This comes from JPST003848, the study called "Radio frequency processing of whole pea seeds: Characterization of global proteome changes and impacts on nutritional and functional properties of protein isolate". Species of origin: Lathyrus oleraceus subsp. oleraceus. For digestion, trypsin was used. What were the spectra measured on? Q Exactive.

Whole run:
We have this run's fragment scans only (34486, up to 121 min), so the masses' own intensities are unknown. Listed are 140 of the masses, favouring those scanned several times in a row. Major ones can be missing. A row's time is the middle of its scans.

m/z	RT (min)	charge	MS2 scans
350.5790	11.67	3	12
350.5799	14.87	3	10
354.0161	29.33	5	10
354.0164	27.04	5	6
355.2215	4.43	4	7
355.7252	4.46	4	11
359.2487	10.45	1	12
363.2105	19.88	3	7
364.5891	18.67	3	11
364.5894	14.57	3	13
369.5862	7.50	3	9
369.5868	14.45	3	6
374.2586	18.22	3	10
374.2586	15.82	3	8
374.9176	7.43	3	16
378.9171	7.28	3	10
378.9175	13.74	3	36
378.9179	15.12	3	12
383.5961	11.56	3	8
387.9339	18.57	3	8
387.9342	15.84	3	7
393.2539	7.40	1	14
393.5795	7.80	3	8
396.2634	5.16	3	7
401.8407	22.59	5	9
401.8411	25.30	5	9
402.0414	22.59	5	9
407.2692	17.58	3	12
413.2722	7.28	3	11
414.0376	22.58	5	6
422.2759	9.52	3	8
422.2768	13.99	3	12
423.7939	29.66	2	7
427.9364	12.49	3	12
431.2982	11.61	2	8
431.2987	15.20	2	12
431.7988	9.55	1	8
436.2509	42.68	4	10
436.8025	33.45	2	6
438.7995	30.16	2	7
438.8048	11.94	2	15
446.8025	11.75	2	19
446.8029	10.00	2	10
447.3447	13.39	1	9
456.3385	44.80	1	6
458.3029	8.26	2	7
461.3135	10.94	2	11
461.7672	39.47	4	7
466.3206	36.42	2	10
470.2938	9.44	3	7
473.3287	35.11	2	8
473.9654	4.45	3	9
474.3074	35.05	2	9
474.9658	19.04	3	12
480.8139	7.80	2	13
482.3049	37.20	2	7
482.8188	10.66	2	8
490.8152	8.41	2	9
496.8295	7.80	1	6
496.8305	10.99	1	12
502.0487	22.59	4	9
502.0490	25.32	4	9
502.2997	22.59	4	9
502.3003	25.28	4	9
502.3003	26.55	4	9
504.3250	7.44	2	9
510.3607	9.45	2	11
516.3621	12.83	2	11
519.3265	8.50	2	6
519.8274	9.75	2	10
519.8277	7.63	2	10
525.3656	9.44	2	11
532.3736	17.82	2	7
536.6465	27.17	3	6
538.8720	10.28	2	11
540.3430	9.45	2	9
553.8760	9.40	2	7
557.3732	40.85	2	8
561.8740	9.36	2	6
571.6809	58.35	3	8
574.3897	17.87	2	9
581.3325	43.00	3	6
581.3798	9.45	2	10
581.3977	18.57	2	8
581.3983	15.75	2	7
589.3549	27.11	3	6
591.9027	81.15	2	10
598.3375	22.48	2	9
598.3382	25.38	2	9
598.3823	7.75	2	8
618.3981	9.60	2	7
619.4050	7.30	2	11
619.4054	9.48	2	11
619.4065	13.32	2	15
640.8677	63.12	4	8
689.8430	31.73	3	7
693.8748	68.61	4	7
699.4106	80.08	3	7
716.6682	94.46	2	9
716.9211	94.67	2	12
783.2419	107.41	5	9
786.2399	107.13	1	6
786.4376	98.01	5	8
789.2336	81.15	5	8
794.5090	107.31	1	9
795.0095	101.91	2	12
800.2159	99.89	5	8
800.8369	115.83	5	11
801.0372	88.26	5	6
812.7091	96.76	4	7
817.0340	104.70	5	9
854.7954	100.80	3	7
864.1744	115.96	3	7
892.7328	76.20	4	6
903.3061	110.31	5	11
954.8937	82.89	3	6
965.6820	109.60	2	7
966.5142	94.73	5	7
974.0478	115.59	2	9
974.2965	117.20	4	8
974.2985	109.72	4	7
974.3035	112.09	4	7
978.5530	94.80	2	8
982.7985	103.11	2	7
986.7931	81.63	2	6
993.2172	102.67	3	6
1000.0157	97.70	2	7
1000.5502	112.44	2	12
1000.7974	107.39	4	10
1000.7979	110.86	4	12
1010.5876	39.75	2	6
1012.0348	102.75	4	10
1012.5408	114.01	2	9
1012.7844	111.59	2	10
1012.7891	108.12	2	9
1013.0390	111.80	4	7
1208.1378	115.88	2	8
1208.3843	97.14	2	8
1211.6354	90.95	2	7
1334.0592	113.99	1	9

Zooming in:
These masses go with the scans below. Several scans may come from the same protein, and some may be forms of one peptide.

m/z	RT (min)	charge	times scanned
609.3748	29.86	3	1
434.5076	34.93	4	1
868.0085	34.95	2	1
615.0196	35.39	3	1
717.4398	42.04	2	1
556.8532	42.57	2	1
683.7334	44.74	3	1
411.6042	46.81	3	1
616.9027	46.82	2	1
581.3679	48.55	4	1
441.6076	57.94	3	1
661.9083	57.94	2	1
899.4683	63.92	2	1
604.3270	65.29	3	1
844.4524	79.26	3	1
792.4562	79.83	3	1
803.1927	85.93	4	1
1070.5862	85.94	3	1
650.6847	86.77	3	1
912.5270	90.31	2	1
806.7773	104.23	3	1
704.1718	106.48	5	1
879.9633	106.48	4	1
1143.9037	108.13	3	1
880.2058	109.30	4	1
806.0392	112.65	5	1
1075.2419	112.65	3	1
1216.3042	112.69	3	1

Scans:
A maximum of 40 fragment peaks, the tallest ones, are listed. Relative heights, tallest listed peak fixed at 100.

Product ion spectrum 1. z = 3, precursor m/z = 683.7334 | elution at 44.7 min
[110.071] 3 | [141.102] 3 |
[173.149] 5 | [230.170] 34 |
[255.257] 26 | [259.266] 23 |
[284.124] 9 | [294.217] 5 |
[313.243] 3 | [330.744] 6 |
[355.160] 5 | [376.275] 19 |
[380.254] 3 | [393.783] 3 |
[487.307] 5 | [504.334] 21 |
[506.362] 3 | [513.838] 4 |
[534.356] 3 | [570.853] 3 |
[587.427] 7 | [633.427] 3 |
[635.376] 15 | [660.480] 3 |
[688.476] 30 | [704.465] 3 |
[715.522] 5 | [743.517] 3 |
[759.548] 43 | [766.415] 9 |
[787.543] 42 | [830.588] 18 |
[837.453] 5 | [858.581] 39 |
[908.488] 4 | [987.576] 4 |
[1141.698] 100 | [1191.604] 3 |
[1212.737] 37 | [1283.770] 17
Fragment matches:
| m/z | ion |
|---|---|
| 230.170 | intact tag |
| 284.124 | int. PAD |
| 294.217 | b1^2 |
| 355.160 | int. APAD |
| 376.275 | y1 |
| 487.307 | y2-NH3 |
| 504.334 | y2 |
| 513.838 | b6^2 |
| 587.427 | b1 |
| 635.376 | y3 |
| 660.480 | a2 |
| 688.476 | b2 |
| 759.548 | a3 |
| 766.415 | y4 |
| 787.543 | b3 |
| 830.588 | a4 |
| 837.453 | y5 |
| 858.581 | b4 |
| 908.488 | y6 |
| 1141.698 | b7 |
| 1191.604 | y9 |
| 1212.737 | b8 |
| 1283.770 | b9 |
Hits:
1. (+229.16)-K(+229.16)TVAPADAAMMQK(+229.16), 99%
Protein: SMP domain-containing protein (KIW84_063984, A0A9D5A5J4)

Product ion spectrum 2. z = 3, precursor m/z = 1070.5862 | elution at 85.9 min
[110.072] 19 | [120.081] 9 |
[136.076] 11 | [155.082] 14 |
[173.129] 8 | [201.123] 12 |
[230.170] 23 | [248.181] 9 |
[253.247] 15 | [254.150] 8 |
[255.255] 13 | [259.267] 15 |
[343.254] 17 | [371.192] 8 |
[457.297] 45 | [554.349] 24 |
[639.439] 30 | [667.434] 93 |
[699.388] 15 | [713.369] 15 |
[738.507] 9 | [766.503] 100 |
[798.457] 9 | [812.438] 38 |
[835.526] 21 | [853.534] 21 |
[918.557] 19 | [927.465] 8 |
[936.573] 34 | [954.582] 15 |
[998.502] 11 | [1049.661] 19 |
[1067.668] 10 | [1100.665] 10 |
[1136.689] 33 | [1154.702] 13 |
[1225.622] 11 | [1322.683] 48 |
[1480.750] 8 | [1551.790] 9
Fragment matches:
| m/z | ion |
|---|---|
| 110.072 | immonium H |
| 136.076 | immonium Y |
| 155.082 | int. PG |
| 173.129 | int. LS-CO |
| 201.123 | int. LS |
| 230.170 | intact tag |
| 254.150 | int. PGV |
| 343.254 | b1 |
| 457.297 | b2 |
| 554.349 | b3 |
| 639.439 | a4 |
| 667.434 | b4 |
| 713.369 | y6 |
| 738.507 | a5 |
| 766.503 | b5 |
| 812.438 | y7 |
| 835.526 | b6-H2O |
| 853.534 | b6 |
| 927.465 | y8 |
| 936.573 | b7-H2O |
| 954.582 | b7 |
| 998.502 | y9 |
| 1049.661 | b8-H2O |
| 1067.668 | b8 |
| 1136.689 | b9-H2O |
| 1154.702 | b9 |
| 1225.622 | y12 |
| 1322.683 | y13 |
| 1480.750 | y15 |
| 1551.790 | y16 |
Hits:
1. (+229.16)-LNPLVSTLSLYDIAGTPGVAADVSHINSR, 99%
Protein: Malate dehydrogenase (KIW84_044187, A0A9D5AQ33)

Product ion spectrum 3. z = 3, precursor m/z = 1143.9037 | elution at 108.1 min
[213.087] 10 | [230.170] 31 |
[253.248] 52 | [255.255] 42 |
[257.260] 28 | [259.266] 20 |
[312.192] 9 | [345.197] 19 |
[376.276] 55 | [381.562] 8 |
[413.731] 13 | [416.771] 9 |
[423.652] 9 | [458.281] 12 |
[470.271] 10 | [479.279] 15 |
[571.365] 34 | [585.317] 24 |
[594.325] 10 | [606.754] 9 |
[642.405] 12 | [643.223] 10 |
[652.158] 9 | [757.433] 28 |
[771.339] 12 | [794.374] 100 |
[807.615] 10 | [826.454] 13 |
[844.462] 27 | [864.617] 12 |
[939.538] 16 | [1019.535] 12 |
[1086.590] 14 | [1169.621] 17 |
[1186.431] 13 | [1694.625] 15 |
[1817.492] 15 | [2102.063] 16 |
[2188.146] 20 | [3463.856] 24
Fragment matches:
| m/z | ion |
|---|---|
| 230.170 | intact tag |
| 345.197 | b1 |
| 376.276 | y1 |
| 458.281 | b2 |
| 571.365 | b3 |
| 642.405 | b4 |
| 757.433 | b5 |
| 794.374 | y5 |
| 826.454 | b6-H2O |
| 844.462 | b6 |
| 939.538 | b7-H2O |
| 1086.590 | b8 |
| 1169.621 | b9-H2O |
Hits:
1. [+229.1629]-DLIADSIETVMAAQWYDGNISIPGC[+45.9877]DK[+229.1629], 90%
Protein: dihydroxy-acid dehydratase (KIW84_014941, A0A9D5BNY2)

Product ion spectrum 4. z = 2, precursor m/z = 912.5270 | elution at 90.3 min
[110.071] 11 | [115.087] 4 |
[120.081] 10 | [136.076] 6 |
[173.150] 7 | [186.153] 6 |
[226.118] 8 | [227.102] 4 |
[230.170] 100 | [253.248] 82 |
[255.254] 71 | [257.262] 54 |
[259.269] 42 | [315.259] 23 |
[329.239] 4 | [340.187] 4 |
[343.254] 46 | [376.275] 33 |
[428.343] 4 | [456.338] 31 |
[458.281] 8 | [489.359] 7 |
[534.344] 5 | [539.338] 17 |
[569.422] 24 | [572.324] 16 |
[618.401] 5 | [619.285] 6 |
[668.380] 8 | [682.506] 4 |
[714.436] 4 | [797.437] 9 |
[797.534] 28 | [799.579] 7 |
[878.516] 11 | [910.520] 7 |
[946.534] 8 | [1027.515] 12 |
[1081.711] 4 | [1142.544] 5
Fragment matches:
| m/z | ion |
|---|---|
| 136.076 | immonium Y |
| 230.170 | intact tag |
| 315.259 | a1 |
| 340.187 | int. PLE |
| 343.254 | b1 |
| 376.275 | y1 |
| 428.343 | a2 |
| 456.338 | b2 |
| 539.338 | y2 |
| 569.422 | b3 |
| 668.380 | y3 |
| 682.506 | b4 |
| 797.534 | b5 |
| 878.516 | y5 |
| 946.534 | b6 |
| 1027.515 | y6 |
| 1142.544 | y7 |
Hits:
1. [+229.1629]-IILLDC[+45.9877]PLEYK[+229.1629], 90%
Protein: T-complex protein 1 subunit gamma (KIW84_013250, A0A9D5BJI1)

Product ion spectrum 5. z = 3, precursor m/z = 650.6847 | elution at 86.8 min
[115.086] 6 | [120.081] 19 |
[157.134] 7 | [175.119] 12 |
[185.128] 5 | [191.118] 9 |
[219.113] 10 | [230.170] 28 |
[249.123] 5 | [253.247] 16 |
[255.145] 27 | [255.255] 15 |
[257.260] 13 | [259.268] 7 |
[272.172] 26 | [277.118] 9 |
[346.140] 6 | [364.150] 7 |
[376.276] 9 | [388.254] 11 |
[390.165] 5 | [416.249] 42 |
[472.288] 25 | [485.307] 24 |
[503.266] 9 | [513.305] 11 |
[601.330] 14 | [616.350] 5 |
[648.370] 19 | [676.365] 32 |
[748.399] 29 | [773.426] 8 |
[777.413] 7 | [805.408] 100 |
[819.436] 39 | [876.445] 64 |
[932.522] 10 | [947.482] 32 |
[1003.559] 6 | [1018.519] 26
Fragment matches:
| m/z | ion |
|---|---|
| 120.081 | immonium F |
| 157.134 | int. AI-CO |
| 175.119 | y1 |
| 185.128 | int. AI |
| 191.118 | int. AF-CO |
| 219.113 | int. AF |
| 230.170 | intact tag |
| 249.123 | int. FE-CO |
| 255.145 | y2-NH3 |
| 272.172 | y2 |
| 277.118 | int. FE |
| 346.140 | int. YEA-H2O |
| 364.150 | int. YEA |
| 388.254 | a1 |
| 390.165 | int. PYE |
| 416.249 | b1 |
| 472.288 | y4 |
| 485.307 | a2 |
| 513.305 | b2 |
| 601.330 | y5 |
| 648.370 | a3 |
| 676.365 | b3 |
| 748.399 | y6 |
| 777.413 | a4 |
| 805.408 | b4 |
| 819.436 | y7 |
| 876.445 | b5 |
| 932.522 | y8 |
| 947.482 | b6 |
| 1003.559 | y9 |
| 1018.519 | b7 |
Hits:
1. (+229.16)-WPYEAAAIAFESIPR, 99%
Protein: T-complex protein 1 subunit gamma (KIW84_013250, A0A9D5BJI1)

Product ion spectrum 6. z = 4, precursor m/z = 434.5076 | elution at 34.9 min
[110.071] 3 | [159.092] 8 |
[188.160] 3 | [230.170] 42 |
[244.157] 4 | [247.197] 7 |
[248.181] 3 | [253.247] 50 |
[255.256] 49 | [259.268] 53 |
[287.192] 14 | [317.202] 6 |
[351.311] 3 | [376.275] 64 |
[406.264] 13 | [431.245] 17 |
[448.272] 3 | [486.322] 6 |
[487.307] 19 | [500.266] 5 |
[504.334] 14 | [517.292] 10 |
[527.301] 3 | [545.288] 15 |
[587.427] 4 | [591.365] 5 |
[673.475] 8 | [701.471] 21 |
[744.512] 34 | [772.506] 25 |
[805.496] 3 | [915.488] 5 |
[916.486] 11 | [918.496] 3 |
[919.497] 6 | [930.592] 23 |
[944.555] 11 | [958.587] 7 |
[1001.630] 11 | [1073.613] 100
Fragment matches:
| m/z | ion |
|---|---|
| 159.092 | immonium W |
| 230.170 | intact tag |
| 244.157 | y2-NH3^2 |
| 376.275 | y1 |
| 486.322 | y2-H2O |
| 487.307 | y2-NH3 |
| 504.334 | y2 |
| 587.427 | b1 |
| 591.365 | y3 |
| 673.475 | a2 |
| 701.471 | b2 |
| 744.512 | a3 |
| 772.506 | b3 |
| 930.592 | a4 |
| 958.587 | b4 |
| 1073.613 | b5 |
Hits:
1. (+229.16)-K(+229.16)NAWDASQK(+229.16), 99%
Protein: Uncharacterized protein (KIW84_040763, A0A9D5AKI1)

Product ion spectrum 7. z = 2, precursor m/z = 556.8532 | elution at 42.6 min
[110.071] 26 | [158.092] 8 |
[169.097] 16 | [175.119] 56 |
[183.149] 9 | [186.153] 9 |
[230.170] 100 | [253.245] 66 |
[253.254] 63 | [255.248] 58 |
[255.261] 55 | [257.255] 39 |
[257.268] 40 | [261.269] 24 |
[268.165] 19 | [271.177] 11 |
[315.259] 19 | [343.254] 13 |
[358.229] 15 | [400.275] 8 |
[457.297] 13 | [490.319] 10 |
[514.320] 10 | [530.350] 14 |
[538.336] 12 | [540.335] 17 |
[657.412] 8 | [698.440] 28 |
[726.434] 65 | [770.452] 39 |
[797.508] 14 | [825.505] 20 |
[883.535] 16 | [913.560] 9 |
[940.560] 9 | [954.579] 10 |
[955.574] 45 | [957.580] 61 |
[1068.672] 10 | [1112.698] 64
Fragment matches:
| m/z | ion |
|---|---|
| 158.092 | y1-NH3 |
| 175.119 | y1 |
| 230.170 | intact tag |
| 268.165 | int. PAV |
| 271.177 | y2-NH3 |
| 315.259 | a1 |
| 343.254 | b1 |
| 400.275 | b2 |
| 457.297 | b3 |
| 538.336 | y5-NH3 |
| 540.335 | b4-H2O |
| 698.440 | a6 |
| 726.434 | b6 |
| 770.452 | y8 |
| 797.508 | a7 |
| 825.505 | b7 |
| 1112.698 | prec |
Hits:
1. (+229.16)-IGGTPAVIR, 99%
Protein: dihydroxy-acid dehydratase (KIW84_014941, A0A9D5BNY2)

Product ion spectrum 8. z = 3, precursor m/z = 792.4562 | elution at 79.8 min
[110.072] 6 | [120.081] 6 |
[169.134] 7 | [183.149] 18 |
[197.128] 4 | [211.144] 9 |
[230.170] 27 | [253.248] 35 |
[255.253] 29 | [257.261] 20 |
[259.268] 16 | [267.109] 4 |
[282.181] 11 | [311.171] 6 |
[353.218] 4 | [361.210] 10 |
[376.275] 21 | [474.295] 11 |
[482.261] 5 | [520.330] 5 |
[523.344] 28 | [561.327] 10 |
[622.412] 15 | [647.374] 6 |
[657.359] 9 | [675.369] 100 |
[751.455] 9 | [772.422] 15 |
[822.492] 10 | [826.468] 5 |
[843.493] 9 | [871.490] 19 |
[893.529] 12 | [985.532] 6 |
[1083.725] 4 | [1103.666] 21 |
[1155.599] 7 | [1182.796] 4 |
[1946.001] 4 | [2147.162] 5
Fragment matches:
| m/z | ion |
|---|---|
| 120.081 | immonium F |
| 169.134 | int. PV-CO |
| 183.149 | int. PI-CO |
| 197.128 | int. PV |
| 211.144 | int. PI |
| 230.170 | intact tag |
| 282.181 | int. PIA |
| 311.171 | int. NPV |
| 353.218 | int. PIAA |
| 361.210 | b1 |
| 376.275 | y1 |
| 474.295 | b2 |
| 482.261 | int. PIAAE |
| 523.344 | y2 |
| 561.327 | b3 |
| 622.412 | y3 |
| 647.374 | a4 |
| 657.359 | b4-H2O |
| 675.369 | b4 |
| 751.455 | y4 |
| 772.422 | b5 |
| 822.492 | y5 |
| 843.493 | a6 |
| 871.490 | b6 |
| 893.529 | y6 |
| 985.532 | b7 |
| 1103.666 | y8 |
| 1155.599 | b9-H2O |
Hits:
1. (+229.16)-MISNPVNSTVPIAAEVFK(+229.16), 99%
Protein: Malate dehydrogenase (KIW84_044187, A0A9D5AQ33)

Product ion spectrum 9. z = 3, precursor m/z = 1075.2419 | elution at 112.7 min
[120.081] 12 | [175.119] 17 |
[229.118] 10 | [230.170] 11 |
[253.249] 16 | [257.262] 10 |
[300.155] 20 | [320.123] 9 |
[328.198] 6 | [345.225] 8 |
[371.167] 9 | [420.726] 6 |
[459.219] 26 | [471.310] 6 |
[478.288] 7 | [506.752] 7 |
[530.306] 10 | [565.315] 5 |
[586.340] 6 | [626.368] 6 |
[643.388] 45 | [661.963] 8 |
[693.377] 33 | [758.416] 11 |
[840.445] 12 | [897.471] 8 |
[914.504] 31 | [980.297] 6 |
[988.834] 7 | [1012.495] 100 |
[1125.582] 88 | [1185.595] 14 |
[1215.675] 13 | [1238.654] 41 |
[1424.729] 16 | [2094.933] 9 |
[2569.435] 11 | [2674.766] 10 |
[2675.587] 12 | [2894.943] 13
Fragment matches:
| m/z | ion |
|---|---|
| 120.081 | immonium F |
| 175.119 | y1 |
| 229.118 | int. DL |
| 230.170 | intact tag |
| 300.155 | int. IAD |
| 320.123 | int. FGD |
| 328.198 | y3-NH3 |
| 345.225 | y3 |
| 478.288 | b2 |
| 530.306 | y5 |
| 565.315 | b3 |
| 626.368 | y6-NH3 |
| 643.388 | y6 |
| 693.377 | b4 |
| 758.416 | y7 |
| 840.445 | b5 |
| 897.471 | b6 |
| 914.504 | y9 |
| 1012.495 | b7 |
| 1125.582 | b8 |
| 1215.675 | y12 |
| 1238.654 | b9 |
| 1424.729 | b11 |
Hits:
1. (+229.16)-FTSQFGDLIADLAIDATTTVGVDIGQGLR, 99%
Protein: T-complex protein 1 subunit gamma (KIW84_013250, A0A9D5BJI1)

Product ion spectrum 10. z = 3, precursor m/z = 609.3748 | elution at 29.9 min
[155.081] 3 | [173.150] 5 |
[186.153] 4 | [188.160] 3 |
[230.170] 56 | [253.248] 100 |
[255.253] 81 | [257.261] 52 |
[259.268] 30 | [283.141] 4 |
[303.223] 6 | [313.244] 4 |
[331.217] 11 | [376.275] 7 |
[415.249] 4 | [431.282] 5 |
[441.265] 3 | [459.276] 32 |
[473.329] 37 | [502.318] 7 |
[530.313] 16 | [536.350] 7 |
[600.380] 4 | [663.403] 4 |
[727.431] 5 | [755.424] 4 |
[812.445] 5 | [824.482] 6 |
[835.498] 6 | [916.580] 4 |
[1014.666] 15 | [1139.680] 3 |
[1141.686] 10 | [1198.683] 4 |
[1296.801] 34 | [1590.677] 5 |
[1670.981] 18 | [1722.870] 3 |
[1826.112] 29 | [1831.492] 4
Fragment matches:
| m/z | ion |
|---|---|
| 230.170 | intact tag |
| 283.141 | int. PGAG |
| 303.223 | a1 |
| 331.217 | b1 |
| 376.275 | y1 |
| 431.282 | a2 |
| 441.265 | b2-H2O |
| 459.276 | b2 |
| 473.329 | y2 |
| 502.318 | a3 |
| 530.313 | b3 |
| 536.350 | y6^2 |
| 600.380 | y8^2 |
| 727.431 | a6 |
| 755.424 | b6 |
| 812.445 | b7 |
| 1014.666 | y5 |
| 1296.801 | y9 |
| 1826.112 | prec |
Hits:
1. (+229.16)-TQAPGAGPSK(+229.16)PK(+229.16), 99%
Protein: T-complex protein 1 subunit gamma (KIW84_013250, A0A9D5BJI1)

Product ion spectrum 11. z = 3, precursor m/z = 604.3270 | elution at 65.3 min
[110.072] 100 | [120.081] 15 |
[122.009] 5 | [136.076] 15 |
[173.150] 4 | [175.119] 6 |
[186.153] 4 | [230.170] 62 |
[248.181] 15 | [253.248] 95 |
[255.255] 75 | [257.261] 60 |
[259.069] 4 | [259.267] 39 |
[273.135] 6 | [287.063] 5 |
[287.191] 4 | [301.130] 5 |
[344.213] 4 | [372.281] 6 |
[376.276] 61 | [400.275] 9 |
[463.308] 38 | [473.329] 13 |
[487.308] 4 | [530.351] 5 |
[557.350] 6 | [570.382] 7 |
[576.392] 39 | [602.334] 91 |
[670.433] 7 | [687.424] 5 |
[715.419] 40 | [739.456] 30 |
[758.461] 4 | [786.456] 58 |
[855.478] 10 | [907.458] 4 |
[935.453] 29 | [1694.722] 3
Fragment matches:
| m/z | ion |
|---|---|
| 110.072 | immonium H |
| 136.076 | immonium Y |
| 230.170 | intact tag |
| 259.069 | int. C[+45.9877]H-CO |
| 273.135 | int. HY-CO |
| 287.063 | int. C[+45.9877]H |
| 287.191 | b1 |
| 301.130 | int. HY |
| 372.281 | a2 |
| 376.276 | y1 |
| 400.275 | b2 |
| 463.308 | y2 |
| 487.308 | b3 |
| 576.392 | y3 |
| 602.334 | b4 |
| 687.424 | a5 |
| 715.419 | b5 |
| 739.456 | y4 |
| 758.461 | a6 |
| 786.456 | b6 |
| 907.458 | a7 |
| 935.453 | b7 |
Hits:
1. [+229.1629]-GLSDLAC[+45.9877]HYLSK[+229.1629], 90%
Protein: T-complex protein 1 subunit gamma (KIW84_013250, A0A9D5BJI1)

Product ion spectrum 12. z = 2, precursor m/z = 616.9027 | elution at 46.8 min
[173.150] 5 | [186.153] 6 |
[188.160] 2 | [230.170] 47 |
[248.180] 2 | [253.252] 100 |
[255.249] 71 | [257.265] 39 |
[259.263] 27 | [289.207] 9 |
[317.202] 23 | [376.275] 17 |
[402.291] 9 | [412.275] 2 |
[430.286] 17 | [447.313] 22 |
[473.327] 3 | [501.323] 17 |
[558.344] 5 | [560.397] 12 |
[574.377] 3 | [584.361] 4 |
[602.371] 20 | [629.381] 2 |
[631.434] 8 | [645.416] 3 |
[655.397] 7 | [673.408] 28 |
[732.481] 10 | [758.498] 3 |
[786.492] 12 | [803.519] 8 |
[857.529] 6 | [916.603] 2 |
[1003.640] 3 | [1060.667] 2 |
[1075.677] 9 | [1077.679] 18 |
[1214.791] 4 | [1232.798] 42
Fragment matches:
| m/z | ion |
|---|---|
| 230.170 | intact tag |
| 289.207 | a1 |
| 317.202 | b1 |
| 376.275 | y1 |
| 402.291 | a2 |
| 412.275 | b2-H2O |
| 430.286 | b2 |
| 447.313 | y2 |
| 473.327 | a3 |
| 501.323 | b3 |
| 560.397 | y3 |
| 574.377 | a4 |
| 584.361 | b4-H2O |
| 602.371 | b4 |
| 631.434 | y4 |
| 645.416 | a5 |
| 655.397 | b5-H2O |
| 673.408 | b5 |
| 732.481 | y5 |
| 758.498 | a6 |
| 786.492 | b6 |
| 803.519 | y6 |
| 857.529 | b7 |
| 916.603 | y7 |
| 1232.798 | prec |
Hits:
1. (+229.16)-SLATAIAK(+229.16), 99%
Protein: Malate dehydrogenase (KIW84_044187, A0A9D5AQ33)

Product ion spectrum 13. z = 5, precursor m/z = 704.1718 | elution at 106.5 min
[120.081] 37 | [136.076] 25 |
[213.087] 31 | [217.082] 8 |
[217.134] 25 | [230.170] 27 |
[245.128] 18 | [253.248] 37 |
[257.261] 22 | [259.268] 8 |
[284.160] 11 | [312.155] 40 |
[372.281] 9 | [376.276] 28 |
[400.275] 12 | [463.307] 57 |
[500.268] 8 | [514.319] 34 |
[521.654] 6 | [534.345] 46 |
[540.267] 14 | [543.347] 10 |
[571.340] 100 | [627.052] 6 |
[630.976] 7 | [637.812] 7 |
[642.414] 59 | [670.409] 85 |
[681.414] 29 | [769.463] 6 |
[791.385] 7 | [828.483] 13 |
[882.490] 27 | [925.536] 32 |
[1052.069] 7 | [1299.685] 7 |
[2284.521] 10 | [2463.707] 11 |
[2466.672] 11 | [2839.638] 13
Fragment matches:
| m/z | ion |
|---|---|
| 120.081 | immonium F |
| 136.076 | immonium Y |
| 213.087 | int. PD |
| 217.082 | int. SE |
| 217.134 | int. PF-CO |
| 230.170 | intact tag |
| 245.128 | int. PF |
| 312.155 | int. VPD |
| 372.281 | a2 |
| 376.276 | y1 |
| 400.275 | b2 |
| 463.307 | y2 |
| 514.319 | b3 |
| 534.345 | y3 |
| 540.267 | int. PDVVE |
| 543.347 | a4 |
| 571.340 | b4 |
| 642.414 | a5 |
| 670.409 | b5 |
| 681.414 | y4 |
| 828.483 | y5 |
| 882.490 | b7 |
| 925.536 | y6 |
Hits:
1. [+229.1629]-GLNGVPDVVEC[+45.9877]SYVQSNIISELPFFASK[+229.1629], 90%
Protein: Malate dehydrogenase (KIW84_044187, A0A9D5AQ33)

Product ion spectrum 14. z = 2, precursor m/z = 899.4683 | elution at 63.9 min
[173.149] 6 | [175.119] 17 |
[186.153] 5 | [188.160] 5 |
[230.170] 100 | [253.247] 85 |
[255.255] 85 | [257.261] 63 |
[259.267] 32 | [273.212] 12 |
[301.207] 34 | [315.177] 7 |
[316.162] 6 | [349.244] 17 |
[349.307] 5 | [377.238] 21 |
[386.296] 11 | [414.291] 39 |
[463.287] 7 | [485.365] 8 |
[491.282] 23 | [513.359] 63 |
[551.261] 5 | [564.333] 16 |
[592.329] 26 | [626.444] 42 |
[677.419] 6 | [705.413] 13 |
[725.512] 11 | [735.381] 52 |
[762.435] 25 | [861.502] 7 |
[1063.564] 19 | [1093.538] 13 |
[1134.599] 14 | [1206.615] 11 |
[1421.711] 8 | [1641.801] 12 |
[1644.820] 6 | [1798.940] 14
Fragment matches:
| m/z | ion |
|---|---|
| 175.119 | y1 |
| 230.170 | intact tag |
| 315.177 | y3-H2O |
| 316.162 | y3-NH3 |
| 349.244 | a1 |
| 377.238 | b1 |
| 463.287 | a2 |
| 491.282 | b2 |
| 551.261 | y5 |
| 564.333 | a3 |
| 592.329 | b3 |
| 677.419 | a4 |
| 705.413 | b4 |
| 735.381 | y7 |
| 762.435 | b5 |
| 861.502 | b6 |
| 1063.564 | b8 |
| 1093.538 | y11 |
| 1134.599 | b9 |
| 1206.615 | y12 |
| 1421.711 | y14 |
Hits:
1. (+229.16)-FNTIGVSDAISMGTR, 99%
Protein: dihydroxy-acid dehydratase (KIW84_014941, A0A9D5BNY2)

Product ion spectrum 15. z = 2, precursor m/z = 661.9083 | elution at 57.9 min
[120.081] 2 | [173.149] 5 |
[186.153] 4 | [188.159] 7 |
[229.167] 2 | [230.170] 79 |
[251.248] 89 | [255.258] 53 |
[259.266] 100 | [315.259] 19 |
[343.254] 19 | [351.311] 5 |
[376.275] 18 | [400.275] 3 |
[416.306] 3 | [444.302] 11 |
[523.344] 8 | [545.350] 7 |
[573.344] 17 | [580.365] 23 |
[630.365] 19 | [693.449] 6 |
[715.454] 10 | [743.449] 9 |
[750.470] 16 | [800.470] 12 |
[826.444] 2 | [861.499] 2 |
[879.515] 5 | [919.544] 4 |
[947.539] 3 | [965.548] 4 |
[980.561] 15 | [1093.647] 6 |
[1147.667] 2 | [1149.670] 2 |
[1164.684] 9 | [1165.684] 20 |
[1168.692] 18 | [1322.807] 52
Fragment matches:
| m/z | ion |
|---|---|
| 120.081 | immonium F |
| 230.170 | intact tag |
| 315.259 | a1 |
| 343.254 | b1 |
| 376.275 | y1 |
| 416.306 | a2 |
| 444.302 | b2 |
| 523.344 | y2 |
| 545.350 | a3 |
| 573.344 | b3 |
| 580.365 | y3 |
| 630.365 | b4 |
| 693.449 | y4 |
| 715.454 | a5 |
| 743.449 | b5 |
| 750.470 | y5 |
| 800.470 | b6 |
| 861.499 | y6-H2O |
| 879.515 | y6 |
| 919.544 | a7 |
| 947.539 | b7 |
| 980.561 | y7 |
| 1322.807 | prec |
Hits:
1. (+229.16)-LTEGLGFK(+229.16), 99%
Protein: Uncharacterized protein (KIW84_040763, A0A9D5AKI1)

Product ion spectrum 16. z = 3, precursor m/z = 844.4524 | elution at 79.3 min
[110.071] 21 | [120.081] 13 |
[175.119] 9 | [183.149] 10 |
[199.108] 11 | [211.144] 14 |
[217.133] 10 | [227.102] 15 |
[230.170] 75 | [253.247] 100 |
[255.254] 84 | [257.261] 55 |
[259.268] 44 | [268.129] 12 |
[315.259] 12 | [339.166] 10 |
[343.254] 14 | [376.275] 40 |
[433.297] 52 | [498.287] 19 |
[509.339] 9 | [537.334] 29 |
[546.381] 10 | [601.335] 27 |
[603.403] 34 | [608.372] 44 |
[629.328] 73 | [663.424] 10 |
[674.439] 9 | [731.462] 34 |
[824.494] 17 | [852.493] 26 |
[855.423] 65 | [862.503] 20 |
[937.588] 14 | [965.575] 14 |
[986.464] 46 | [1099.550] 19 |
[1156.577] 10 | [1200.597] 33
Fragment matches:
| m/z | ion |
|---|---|
| 230.170 | intact tag |
| 376.275 | y1 |
| 433.297 | y2 |
| 498.287 | b4 |
| 546.381 | y3 |
| 601.335 | a5 |
| 603.403 | y4 |
| 629.328 | b5 |
| 674.439 | y5 |
| 731.462 | y6 |
| 855.423 | b7 |
| 862.503 | y7 |
| 986.464 | b8 |
| 1099.550 | b9 |
| 1200.597 | b10 |
Hits:
1. (+229.16)-GGPGMPEMLTPTSAIMGAGLGK(+229.16), 99%
Protein: dihydroxy-acid dehydratase (KIW84_014941, A0A9D5BNY2)

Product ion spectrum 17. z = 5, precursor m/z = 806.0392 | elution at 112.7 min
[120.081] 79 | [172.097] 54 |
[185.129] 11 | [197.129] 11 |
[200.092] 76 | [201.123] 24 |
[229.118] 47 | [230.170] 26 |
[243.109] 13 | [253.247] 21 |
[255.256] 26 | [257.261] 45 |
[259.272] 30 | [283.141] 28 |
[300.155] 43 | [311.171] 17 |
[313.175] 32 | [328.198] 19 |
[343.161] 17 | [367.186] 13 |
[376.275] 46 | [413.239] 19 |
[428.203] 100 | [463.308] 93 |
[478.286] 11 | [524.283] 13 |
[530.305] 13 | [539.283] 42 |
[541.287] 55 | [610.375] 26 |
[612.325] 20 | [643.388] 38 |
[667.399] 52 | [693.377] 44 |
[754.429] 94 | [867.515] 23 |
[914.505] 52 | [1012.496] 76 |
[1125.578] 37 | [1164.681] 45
Fragment matches:
| m/z | ion |
|---|---|
| 120.081 | immonium F |
| 230.170 | intact tag |
| 376.275 | y1 |
| 478.286 | b2 |
| 693.377 | b4 |
| 1012.496 | b7 |
| 1125.578 | b8 |
Hits:
1. (+229.16)-FTSQFGDLIADLAIDATTTVGVDIGQGLRDVDIK(+229.16) at M+3, 45%
2. (+229.16)-FTSQFGDLIADLAIDATTTVGVDIGQ(+0.98)GLRDVDIK(+229.16) at M+2, 10%
Protein: T-complex protein 1 subunit gamma (KIW84_013250, A0A9D5BJI1), if the peptide is right

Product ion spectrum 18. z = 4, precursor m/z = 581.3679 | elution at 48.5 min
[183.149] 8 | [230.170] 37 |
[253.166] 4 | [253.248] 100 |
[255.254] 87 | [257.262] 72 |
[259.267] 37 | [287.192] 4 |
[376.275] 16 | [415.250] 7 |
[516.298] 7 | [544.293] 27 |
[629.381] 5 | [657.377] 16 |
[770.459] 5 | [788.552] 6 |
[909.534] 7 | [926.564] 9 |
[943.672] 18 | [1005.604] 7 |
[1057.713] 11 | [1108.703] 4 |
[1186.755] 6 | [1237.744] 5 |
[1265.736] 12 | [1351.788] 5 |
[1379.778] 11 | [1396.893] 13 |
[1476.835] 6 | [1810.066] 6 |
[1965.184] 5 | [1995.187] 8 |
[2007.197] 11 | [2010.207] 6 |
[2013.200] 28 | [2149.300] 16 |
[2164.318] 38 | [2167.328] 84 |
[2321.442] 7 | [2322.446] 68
Fragment matches:
| m/z | ion |
|---|---|
| 230.170 | intact tag |
| 287.192 | b1 |
| 376.275 | y1 |
| 415.250 | b2 |
| 516.298 | a3 |
| 544.293 | b3 |
| 629.381 | a4 |
| 657.377 | b4 |
| 770.459 | b5 |
| 909.534 | b6-NH3 |
| 926.564 | b6 |
| 943.672 | y4 |
| 1005.604 | b7-H2O |
| 1057.713 | y5 |
| 1186.755 | y6 |
| 1237.744 | a9 |
| 1265.736 | b9 |
| 1351.788 | a10 |
| 1379.778 | b10 |
| 1396.893 | y8 |
| 1476.835 | b11 |
| 2322.446 | prec |
Hits:
1. (+229.16)-GQEIIRPIENPIK(+229.16)K(+229.16), 99%
Protein: dihydroxy-acid dehydratase (KIW84_014941, A0A9D5BNY2)

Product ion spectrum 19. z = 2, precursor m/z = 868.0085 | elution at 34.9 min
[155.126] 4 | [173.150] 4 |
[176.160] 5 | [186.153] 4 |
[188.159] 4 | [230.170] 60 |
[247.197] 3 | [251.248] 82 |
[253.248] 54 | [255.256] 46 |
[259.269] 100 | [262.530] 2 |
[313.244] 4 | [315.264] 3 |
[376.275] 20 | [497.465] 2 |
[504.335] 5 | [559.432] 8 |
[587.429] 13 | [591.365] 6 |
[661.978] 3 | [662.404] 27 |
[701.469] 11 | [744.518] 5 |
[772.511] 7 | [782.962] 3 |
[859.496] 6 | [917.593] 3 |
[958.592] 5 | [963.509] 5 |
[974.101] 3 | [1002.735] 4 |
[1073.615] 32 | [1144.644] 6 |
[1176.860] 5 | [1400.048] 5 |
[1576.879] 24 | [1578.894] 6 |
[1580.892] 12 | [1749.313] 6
The same neutral mass as scan 6, at another charge and at about the same time. Shared peaks include scan 6's b1, b2, b3, b4, b5, y1, y2 and y3.
Fragment matches:
| m/z | ion |
|---|---|
| 230.170 | intact tag |
| 376.275 | y1 |
| 504.335 | y2 |
| 559.432 | a1 |
| 587.429 | b1 |
| 591.365 | y3 |
| 662.404 | y4 |
| 701.469 | b2 |
| 744.518 | a3 |
| 772.511 | b3 |
| 859.496 | prec-NH3^2 |
| 958.592 | b4 |
| 963.509 | y6 |
| 1073.615 | b5 |
| 1144.644 | b6 |
Hits:
1. (+229.16)-K(+229.16)NAWDASQK(+229.16), 99%
Protein: Uncharacterized protein (KIW84_040763, A0A9D5AKI1)

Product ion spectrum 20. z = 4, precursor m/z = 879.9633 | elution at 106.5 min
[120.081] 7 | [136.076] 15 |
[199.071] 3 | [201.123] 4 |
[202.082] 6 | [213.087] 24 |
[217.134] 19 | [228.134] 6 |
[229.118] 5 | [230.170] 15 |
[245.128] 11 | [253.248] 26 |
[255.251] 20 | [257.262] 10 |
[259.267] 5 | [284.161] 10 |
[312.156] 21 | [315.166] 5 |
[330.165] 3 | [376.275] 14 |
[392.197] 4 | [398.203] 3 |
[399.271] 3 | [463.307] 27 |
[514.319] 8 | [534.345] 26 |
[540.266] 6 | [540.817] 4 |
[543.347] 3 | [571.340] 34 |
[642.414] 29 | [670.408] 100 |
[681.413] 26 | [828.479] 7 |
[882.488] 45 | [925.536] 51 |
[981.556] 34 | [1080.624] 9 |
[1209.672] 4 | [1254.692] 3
The same neutral mass as scan 13, at another charge and at about the same time. The peaks in common include that scan's b5, b7, y1, y2, y3, y4, y5 and y6.
Fragment matches:
| m/z | ion |
|---|---|
| 120.081 | immonium F |
| 136.076 | immonium Y |
| 201.123 | int. IS |
| 202.082 | int. SN |
| 213.087 | int. PD |
| 217.134 | int. PF-CO |
| 228.134 | int. LN |
| 229.118 | int. VE |
| 230.170 | intact tag |
| 245.128 | int. PF |
| 312.156 | int. VPD |
| 315.166 | int. VQS |
| 330.165 | int. ISE |
| 376.275 | y1 |
| 392.197 | int. PFF |
| 463.307 | y2 |
| 514.319 | b3 |
| 534.345 | y3 |
| 540.266 | int. PDVVE |
| 543.347 | a4 |
| 571.340 | b4 |
| 642.414 | a5 |
| 670.408 | b5 |
| 681.413 | y4 |
| 828.479 | y5 |
| 882.488 | b7 |
| 925.536 | y6 |
| 981.556 | b8 |
| 1080.624 | b9 |
| 1209.672 | b10 |
| 1254.692 | y9 |
Hits:
1. [+229.1629]-GLNGVPDVVEC[+45.9877]SYVQSNIISELPFFASK[+229.1629], 90%
Protein: Malate dehydrogenase (KIW84_044187, A0A9D5AQ33)

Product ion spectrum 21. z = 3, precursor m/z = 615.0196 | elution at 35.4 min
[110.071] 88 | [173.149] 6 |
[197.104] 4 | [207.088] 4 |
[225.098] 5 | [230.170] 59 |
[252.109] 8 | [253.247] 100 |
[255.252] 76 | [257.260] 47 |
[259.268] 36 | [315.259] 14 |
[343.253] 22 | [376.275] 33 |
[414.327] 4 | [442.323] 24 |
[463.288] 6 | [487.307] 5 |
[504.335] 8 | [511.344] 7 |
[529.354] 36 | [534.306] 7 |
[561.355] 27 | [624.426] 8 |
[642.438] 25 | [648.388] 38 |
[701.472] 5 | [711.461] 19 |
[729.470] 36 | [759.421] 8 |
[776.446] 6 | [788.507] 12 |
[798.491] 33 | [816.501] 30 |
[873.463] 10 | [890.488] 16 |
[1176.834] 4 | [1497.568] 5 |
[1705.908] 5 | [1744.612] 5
Fragment matches:
| m/z | ion |
|---|---|
| 110.071 | immonium H |
| 197.104 | int. SH-CO |
| 207.088 | int. SH-H2O |
| 225.098 | int. SH |
| 230.170 | intact tag |
| 252.109 | int. HN |
| 315.259 | a1 |
| 343.253 | b1 |
| 376.275 | y1 |
| 414.327 | a2 |
| 442.323 | b2 |
| 487.307 | y2-NH3 |
| 504.335 | y2 |
| 511.344 | b3-H2O |
| 529.354 | b3 |
| 534.306 | b8^2 |
| 561.355 | y3 |
| 624.426 | b4-H2O |
| 642.438 | b4 |
| 648.388 | y4 |
| 701.472 | a5 |
| 711.461 | b5-H2O |
| 729.470 | b5 |
| 759.421 | y5-NH3 |
| 776.446 | y5 |
| 788.507 | a6 |
| 798.491 | b6-H2O |
| 816.501 | b6 |
| 873.463 | y6-NH3 |
| 890.488 | y6 |
Hits:
1. (+229.16)-LVSLSSHNQSGQK(+229.16), 99%
Protein: NAD(P)H-hydrate epimerase (KIW84_051558, A0A9D4WMS2)

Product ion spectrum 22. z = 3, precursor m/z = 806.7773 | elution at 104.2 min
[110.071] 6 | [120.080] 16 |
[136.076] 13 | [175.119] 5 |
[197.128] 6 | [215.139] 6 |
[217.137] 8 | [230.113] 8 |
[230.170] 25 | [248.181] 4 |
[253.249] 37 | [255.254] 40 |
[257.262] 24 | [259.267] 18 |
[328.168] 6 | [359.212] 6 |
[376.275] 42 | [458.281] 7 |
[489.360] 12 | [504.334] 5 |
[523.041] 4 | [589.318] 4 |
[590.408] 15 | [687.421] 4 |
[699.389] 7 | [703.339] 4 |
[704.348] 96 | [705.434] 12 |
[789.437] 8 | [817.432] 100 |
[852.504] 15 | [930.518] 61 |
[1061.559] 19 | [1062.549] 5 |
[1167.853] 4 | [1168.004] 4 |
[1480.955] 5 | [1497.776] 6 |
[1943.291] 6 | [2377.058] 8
Fragment matches:
| m/z | ion |
|---|---|
| 120.080 | immonium F |
| 136.076 | immonium Y |
| 197.128 | int. IT-H2O |
| 215.139 | int. IT |
| 230.113 | int. TQ |
| 230.170 | intact tag |
| 359.212 | b1 |
| 376.275 | y1 |
| 458.281 | b2 |
| 489.360 | y2 |
| 589.318 | b3 |
| 590.408 | y3 |
| 687.421 | y4-H2O |
| 704.348 | b4 |
| 705.434 | y4 |
| 789.437 | a5 |
| 817.432 | b5 |
| 852.504 | y5 |
| 930.518 | b6 |
| 1061.559 | b7 |
Hits:
1. (+229.16)-EVMDLIMITQYFDTIK(+229.16), 99%
Protein: Hypersensitive-induced response protein 4 (KIW84_013176, A0A9D5BJB3)

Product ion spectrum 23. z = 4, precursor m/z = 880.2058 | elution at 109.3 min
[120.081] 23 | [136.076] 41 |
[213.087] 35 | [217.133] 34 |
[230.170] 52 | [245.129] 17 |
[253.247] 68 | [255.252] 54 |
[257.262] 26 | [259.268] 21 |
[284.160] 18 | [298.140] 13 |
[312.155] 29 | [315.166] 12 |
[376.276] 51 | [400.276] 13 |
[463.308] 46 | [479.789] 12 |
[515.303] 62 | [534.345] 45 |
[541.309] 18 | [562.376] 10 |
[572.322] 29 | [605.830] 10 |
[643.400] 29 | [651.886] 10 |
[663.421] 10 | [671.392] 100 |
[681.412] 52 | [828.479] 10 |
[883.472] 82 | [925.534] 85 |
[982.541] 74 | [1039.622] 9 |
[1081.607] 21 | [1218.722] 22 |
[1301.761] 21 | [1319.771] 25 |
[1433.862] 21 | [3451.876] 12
Relative to scan 20, this peptide measures about 0.97 Da heavier. Shared peaks include scan 20's y1, y2, y3, y4, y5 and y6. Shifted by that mass: that scan's b4 to 572.322, b5 to 671.392, b7 to 883.472, b8 to 982.541, b9 to 1081.607.
Fragment matches:
| m/z | ion |
|---|---|
| 120.081 | immonium F |
| 136.076 | immonium Y |
| 213.087 | int. PD |
| 217.133 | int. PF-CO |
| 230.170 | intact tag |
| 245.129 | int. PF |
| 312.155 | int. VPD |
| 315.166 | int. VQS |
| 376.276 | y1 |
| 400.276 | b2 |
| 463.308 | y2 |
| 515.303 | b3 |
| 534.345 | y3 |
| 572.322 | b4 |
| 643.400 | a5 |
| 671.392 | b5 |
| 681.412 | y4 |
| 828.479 | y5 |
| 883.472 | b7 |
| 925.534 | y6 |
| 982.541 | b8 |
| 1081.607 | b9 |
Hits:
1. [+229.1629]-GLN[+0.9840]GVPDVVEC[+45.9877]SYVQSNIISELPFFASK[+229.1629], 90%
Protein: Malate dehydrogenase (KIW84_044187, A0A9D5AQ33)

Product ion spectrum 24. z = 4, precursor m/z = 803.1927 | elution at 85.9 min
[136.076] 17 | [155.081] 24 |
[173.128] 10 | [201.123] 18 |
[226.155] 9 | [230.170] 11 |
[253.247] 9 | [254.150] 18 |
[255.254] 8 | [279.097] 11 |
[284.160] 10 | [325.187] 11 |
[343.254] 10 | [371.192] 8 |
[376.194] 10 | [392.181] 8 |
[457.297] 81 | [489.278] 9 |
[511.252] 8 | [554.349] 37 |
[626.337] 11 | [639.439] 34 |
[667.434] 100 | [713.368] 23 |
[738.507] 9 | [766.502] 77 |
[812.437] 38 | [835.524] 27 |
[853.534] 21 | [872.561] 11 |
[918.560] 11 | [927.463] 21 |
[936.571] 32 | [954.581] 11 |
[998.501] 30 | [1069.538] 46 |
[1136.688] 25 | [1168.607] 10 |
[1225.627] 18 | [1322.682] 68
Same neutral mass as scan 2, at another charge and at about the same time. The peaks in common include scan 2's b6, b7, y6, y7, y8, y9, y12 and y13.
Fragment matches:
| m/z | ion |
|---|---|
| 136.076 | immonium Y |
| 155.081 | int. PG |
| 173.128 | int. LS-CO |
| 201.123 | int. LS |
| 230.170 | intact tag |
| 254.150 | int. PGV |
| 279.097 | int. YD |
| 325.187 | int. NPL |
| 343.254 | b1 |
| 376.194 | y3 |
| 392.181 | int. LYD |
| 457.297 | b2 |
| 489.278 | y4 |
| 511.252 | int. PGVAAD |
| 554.349 | b3 |
| 626.337 | y5 |
| 639.439 | a4 |
| 667.434 | b4 |
| 713.368 | y6 |
| 738.507 | a5 |
| 766.502 | b5 |
| 812.437 | y7 |
| 835.524 | b6-H2O |
| 853.534 | b6 |
| 927.463 | y8 |
| 936.571 | b7-H2O |
| 954.581 | b7 |
| 998.501 | y9 |
| 1069.538 | y10 |
| 1136.688 | b9-H2O |
| 1168.607 | y11 |
| 1225.627 | y12 |
| 1322.682 | y13 |
Hits:
1. (+229.16)-LNPLVSTLSLYDIAGTPGVAADVSHINSR, 99%
Protein: Malate dehydrogenase (KIW84_044187, A0A9D5AQ33)

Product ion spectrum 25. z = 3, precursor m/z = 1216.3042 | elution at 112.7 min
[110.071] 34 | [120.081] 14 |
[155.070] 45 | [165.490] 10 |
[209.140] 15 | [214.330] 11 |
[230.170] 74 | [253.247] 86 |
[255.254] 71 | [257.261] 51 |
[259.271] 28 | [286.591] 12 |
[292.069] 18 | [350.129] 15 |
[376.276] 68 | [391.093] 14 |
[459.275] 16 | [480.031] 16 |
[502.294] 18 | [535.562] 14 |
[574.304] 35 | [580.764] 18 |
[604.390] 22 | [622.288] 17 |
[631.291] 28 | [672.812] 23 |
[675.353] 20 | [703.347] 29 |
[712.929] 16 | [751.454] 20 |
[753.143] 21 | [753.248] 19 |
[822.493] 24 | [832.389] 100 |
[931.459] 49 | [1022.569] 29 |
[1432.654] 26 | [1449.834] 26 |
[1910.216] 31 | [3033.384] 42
Fragment matches:
| m/z | ion |
|---|---|
| 110.071 | immonium H |
| 120.081 | immonium F |
| 230.170 | intact tag |
| 376.276 | y1 |
| 459.275 | b2 |
| 574.304 | b3 |
| 604.390 | y3 |
| 675.353 | a4 |
| 703.347 | b4 |
| 751.454 | y4 |
| 822.493 | y5 |
| 832.389 | b5 |
| 931.459 | b6 |
| 1022.569 | y7 |
Hits:
1. (+229.16)-TQDEEVGDGTTSVIILAGEMLHVAEAFIDK(+229.16), 90%
Protein: T-complex protein 1 subunit gamma (KIW84_013250, A0A9D5BJI1)

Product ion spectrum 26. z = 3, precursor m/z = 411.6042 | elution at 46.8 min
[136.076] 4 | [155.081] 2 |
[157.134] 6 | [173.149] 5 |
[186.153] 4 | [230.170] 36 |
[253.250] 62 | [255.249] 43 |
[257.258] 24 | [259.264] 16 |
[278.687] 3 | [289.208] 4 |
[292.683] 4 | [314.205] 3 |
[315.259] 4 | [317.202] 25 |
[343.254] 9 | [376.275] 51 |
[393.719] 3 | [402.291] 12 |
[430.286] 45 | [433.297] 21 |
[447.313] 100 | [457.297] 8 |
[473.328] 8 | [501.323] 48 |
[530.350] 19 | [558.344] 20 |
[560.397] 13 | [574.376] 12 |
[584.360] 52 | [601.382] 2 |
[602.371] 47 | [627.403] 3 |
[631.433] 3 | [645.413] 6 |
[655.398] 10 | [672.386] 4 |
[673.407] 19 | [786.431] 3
Same neutral mass as scan 12, in a different charge state and at about the same time. Recurring here: that scan's b2, b3, b4, b5, y1, y2, y3 and y4.
Fragment matches:
| m/z | ion |
|---|---|
| 230.170 | intact tag |
| 289.208 | a1 |
| 317.202 | b1 |
| 376.275 | y1 |
| 402.291 | a2 |
| 430.286 | b2 |
| 447.313 | y2 |
| 473.328 | a3 |
| 501.323 | b3 |
| 560.397 | y3 |
| 574.376 | a4 |
| 584.360 | b4-H2O |
| 602.371 | b4 |
| 631.433 | y4 |
| 645.413 | a5 |
| 655.398 | b5-H2O |
| 673.407 | b5 |
Hits:
1. (+229.16)-SLATAIAK(+229.16), 99%
Protein: Malate dehydrogenase (KIW84_044187, A0A9D5AQ33)
Probably mixed in: (+229.16)-LNTNNAAALPGK(+229.16) (4+), giving y2 433.297, b2 457.297, y3 530.350, b3 558.344, b4 672.386, b5 786.431

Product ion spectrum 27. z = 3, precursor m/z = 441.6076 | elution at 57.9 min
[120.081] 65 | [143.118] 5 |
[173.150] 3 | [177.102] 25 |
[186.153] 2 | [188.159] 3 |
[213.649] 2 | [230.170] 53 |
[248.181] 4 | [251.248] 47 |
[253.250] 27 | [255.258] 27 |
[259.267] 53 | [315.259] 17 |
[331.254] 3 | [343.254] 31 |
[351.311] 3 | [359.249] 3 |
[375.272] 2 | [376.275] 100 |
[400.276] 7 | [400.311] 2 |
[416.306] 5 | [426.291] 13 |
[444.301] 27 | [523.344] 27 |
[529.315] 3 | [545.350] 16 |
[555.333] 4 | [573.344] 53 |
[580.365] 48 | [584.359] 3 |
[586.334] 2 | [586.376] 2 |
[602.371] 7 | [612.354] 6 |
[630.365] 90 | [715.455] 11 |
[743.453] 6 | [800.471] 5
Same neutral mass as scan 15, at another charge and at about the same time. Recurring here: that scan's b2, b3, b4, b5, b6, y1, y2 and y3.
Fragment matches:
| m/z | ion |
|---|---|
| 120.081 | immonium F |
| 230.170 | intact tag |
| 315.259 | a1 |
| 343.254 | b1 |
| 359.249 | y1-NH3 |
| 376.275 | y1 |
| 416.306 | a2 |
| 426.291 | b2-H2O |
| 444.301 | b2 |
| 523.344 | y2 |
| 545.350 | a3 |
| 555.333 | b3-H2O |
| 573.344 | b3 |
| 580.365 | y3 |
| 602.371 | a4 |
| 612.354 | b4-H2O |
| 630.365 | b4 |
| 715.455 | a5 |
| 743.453 | b5 |
| 800.471 | b6 |
Hits:
1. (+229.16)-LTEGLGFK(+229.16), 99%
Protein: Uncharacterized protein (KIW84_040763, A0A9D5AKI1)

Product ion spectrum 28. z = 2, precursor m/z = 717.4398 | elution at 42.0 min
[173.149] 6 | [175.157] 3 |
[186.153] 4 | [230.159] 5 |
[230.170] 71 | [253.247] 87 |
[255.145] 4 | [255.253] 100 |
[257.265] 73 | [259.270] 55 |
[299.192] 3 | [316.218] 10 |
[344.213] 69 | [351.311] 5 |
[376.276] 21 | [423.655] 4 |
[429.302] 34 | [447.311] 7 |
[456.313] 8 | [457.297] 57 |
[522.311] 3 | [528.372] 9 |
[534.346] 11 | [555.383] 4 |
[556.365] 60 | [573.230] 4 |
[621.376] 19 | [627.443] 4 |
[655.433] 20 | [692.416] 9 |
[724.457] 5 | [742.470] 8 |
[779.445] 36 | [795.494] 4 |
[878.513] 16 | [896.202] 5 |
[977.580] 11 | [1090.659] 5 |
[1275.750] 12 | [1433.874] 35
Fragment matches:
| m/z | ion |
|---|---|
| 230.170 | intact tag |
| 316.218 | a1 |
| 344.213 | b1 |
| 376.276 | y1 |
| 429.302 | a2 |
| 447.311 | y2 |
| 457.297 | b2 |
| 528.372 | a3 |
| 534.346 | y3 |
| 556.365 | b3 |
| 621.376 | y4 |
| 627.443 | a4 |
| 655.433 | b4 |
| 692.416 | y5 |
| 724.457 | b5-H2O |
| 742.470 | b5 |
| 779.445 | y6 |
| 795.494 | b6-H2O |
| 878.513 | y7 |
| 977.580 | y8 |
| 1090.659 | y9 |
| 1433.874 | prec |
Hits:
1. (+229.16)-NIVVSASSAK(+229.16), 99%
Protein: Cytokinin riboside 5'-monophosphate phosphoribohydrolase (LOG8, A0A1U9X3Z3)

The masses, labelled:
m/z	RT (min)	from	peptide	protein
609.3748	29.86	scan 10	(+229.16)-TQAPGAGPSK(+229.16)PK(+229.16)	T-complex protein 1 subunit gamma (A0A9D5BJI1)
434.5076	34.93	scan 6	(+229.16)-K(+229.16)NAWDASQK(+229.16)	Uncharacterized protein (A0A9D5AKI1)
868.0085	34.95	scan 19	(+229.16)-K(+229.16)NAWDASQK(+229.16)	Uncharacterized protein (A0A9D5AKI1)
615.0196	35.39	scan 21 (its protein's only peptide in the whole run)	(+229.16)-LVSLSSHNQSGQK(+229.16)	NAD(P)H-hydrate epimerase (A0A9D4WMS2) (rests on one peptide)
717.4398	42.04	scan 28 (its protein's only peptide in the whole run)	(+229.16)-NIVVSASSAK(+229.16)	LOG8 (rests on one peptide)
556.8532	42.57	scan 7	(+229.16)-IGGTPAVIR	dihydroxy-acid dehydratase (A0A9D5BNY2)
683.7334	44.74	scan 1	(+229.16)-K(+229.16)TVAPADAAMMQK(+229.16)	SMP domain-containing protein (A0A9D5A5J4)
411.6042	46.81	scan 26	(+229.16)-SLATAIAK(+229.16)	Malate dehydrogenase (A0A9D5AQ33)
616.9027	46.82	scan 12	(+229.16)-SLATAIAK(+229.16)	Malate dehydrogenase (A0A9D5AQ33)
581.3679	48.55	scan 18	(+229.16)-GQEIIRPIENPIK(+229.16)K(+229.16)	dihydroxy-acid dehydratase (A0A9D5BNY2)
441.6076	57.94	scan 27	(+229.16)-LTEGLGFK(+229.16)	Uncharacterized protein (A0A9D5AKI1)
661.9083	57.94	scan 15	(+229.16)-LTEGLGFK(+229.16)	Uncharacterized protein (A0A9D5AKI1)
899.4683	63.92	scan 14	(+229.16)-FNTIGVSDAISMGTR	dihydroxy-acid dehydratase (A0A9D5BNY2)
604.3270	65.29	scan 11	[+229.1629]-GLSDLAC[+45.9877]HYLSK[+229.1629]	T-complex protein 1 subunit gamma (A0A9D5BJI1)
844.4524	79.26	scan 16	(+229.16)-GGPGMPEMLTPTSAIMGAGLGK(+229.16)	dihydroxy-acid dehydratase (A0A9D5BNY2)
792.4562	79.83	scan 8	(+229.16)-MISNPVNSTVPIAAEVFK(+229.16)	Malate dehydrogenase (A0A9D5AQ33)
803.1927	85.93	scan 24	(+229.16)-LNPLVSTLSLYDIAGTPGVAADVSHINSR	Malate dehydrogenase (A0A9D5AQ33)
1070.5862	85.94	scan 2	(+229.16)-LNPLVSTLSLYDIAGTPGVAADVSHINSR	Malate dehydrogenase (A0A9D5AQ33)
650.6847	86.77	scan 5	(+229.16)-WPYEAAAIAFESIPR	T-complex protein 1 subunit gamma (A0A9D5BJI1)
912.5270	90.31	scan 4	[+229.1629]-IILLDC[+45.9877]PLEYK[+229.1629]	T-complex protein 1 subunit gamma (A0A9D5BJI1)
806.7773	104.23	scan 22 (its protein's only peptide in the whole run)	(+229.16)-EVMDLIMITQYFDTIK(+229.16)	Hypersensitive-induced response protein 4 (A0A9D5BJB3) (rests on one peptide)
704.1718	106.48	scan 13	[+229.1629]-GLNGVPDVVEC[+45.9877]SYVQSNIISELPFFASK[+229.1629]	Malate dehydrogenase (A0A9D5AQ33)
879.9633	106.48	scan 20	[+229.1629]-GLNGVPDVVEC[+45.9877]SYVQSNIISELPFFASK[+229.1629]	Malate dehydrogenase (A0A9D5AQ33)
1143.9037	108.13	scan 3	[+229.1629]-DLIADSIETVMAAQWYDGNISIPGC[+45.9877]DK[+229.1629]	dihydroxy-acid dehydratase (A0A9D5BNY2)
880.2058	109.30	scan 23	[+229.1629]-GLN[+0.9840]GVPDVVEC[+45.9877]SYVQSNIISELPFFASK[+229.1629]	Malate dehydrogenase (A0A9D5AQ33)
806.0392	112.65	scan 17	(+229.16)-FTSQFGDLIADLAIDATTTVGVDIGQGLRDVDIK(+229.16) at M+3 (only a guess)	T-complex protein 1 subunit gamma (A0A9D5BJI1), if the peptide is right
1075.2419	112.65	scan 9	(+229.16)-FTSQFGDLIADLAIDATTTVGVDIGQGLR	T-complex protein 1 subunit gamma (A0A9D5BJI1)
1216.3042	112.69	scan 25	(+229.16)-TQDEEVGDGTTSVIILAGEMLHVAEAFIDK(+229.16)	T-complex protein 1 subunit gamma (A0A9D5BJI1)

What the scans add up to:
- Scans 2, 8, 12, 13, 20, 23, 24 and 26: 4 peptides of Malate dehydrogenase (KIW84_044187, A0A9D5AQ33). These scans cover residues 88-116, 165-172, 181-198 and 307-334 of its 379 residues.
- Scans 3, 7, 14, 16 and 18: 5 peptides of dihydroxy-acid dehydratase (KIW84_014941, A0A9D5BNY2). These scans cover residues 144-158, 168-194, 390-398, 431-444 and 510-531 of its 627 residues.
- Scans 4, 5, 9, 10, 11 and 25: 6 peptides of T-complex protein 1 subunit gamma (KIW84_013250, A0A9D5BJI1). These scans cover residues 84-113, 162-190, 238-248, 295-306, 435-449 and 529-540 of its 555 residues. Scan 17 may belong here too.
- Scans 6, 15, 19 and 27: 2 peptides of Uncharacterized protein (KIW84_040763, A0A9D5AKI1). These scans cover residues 75-82 and 133-141 of its 460 residues.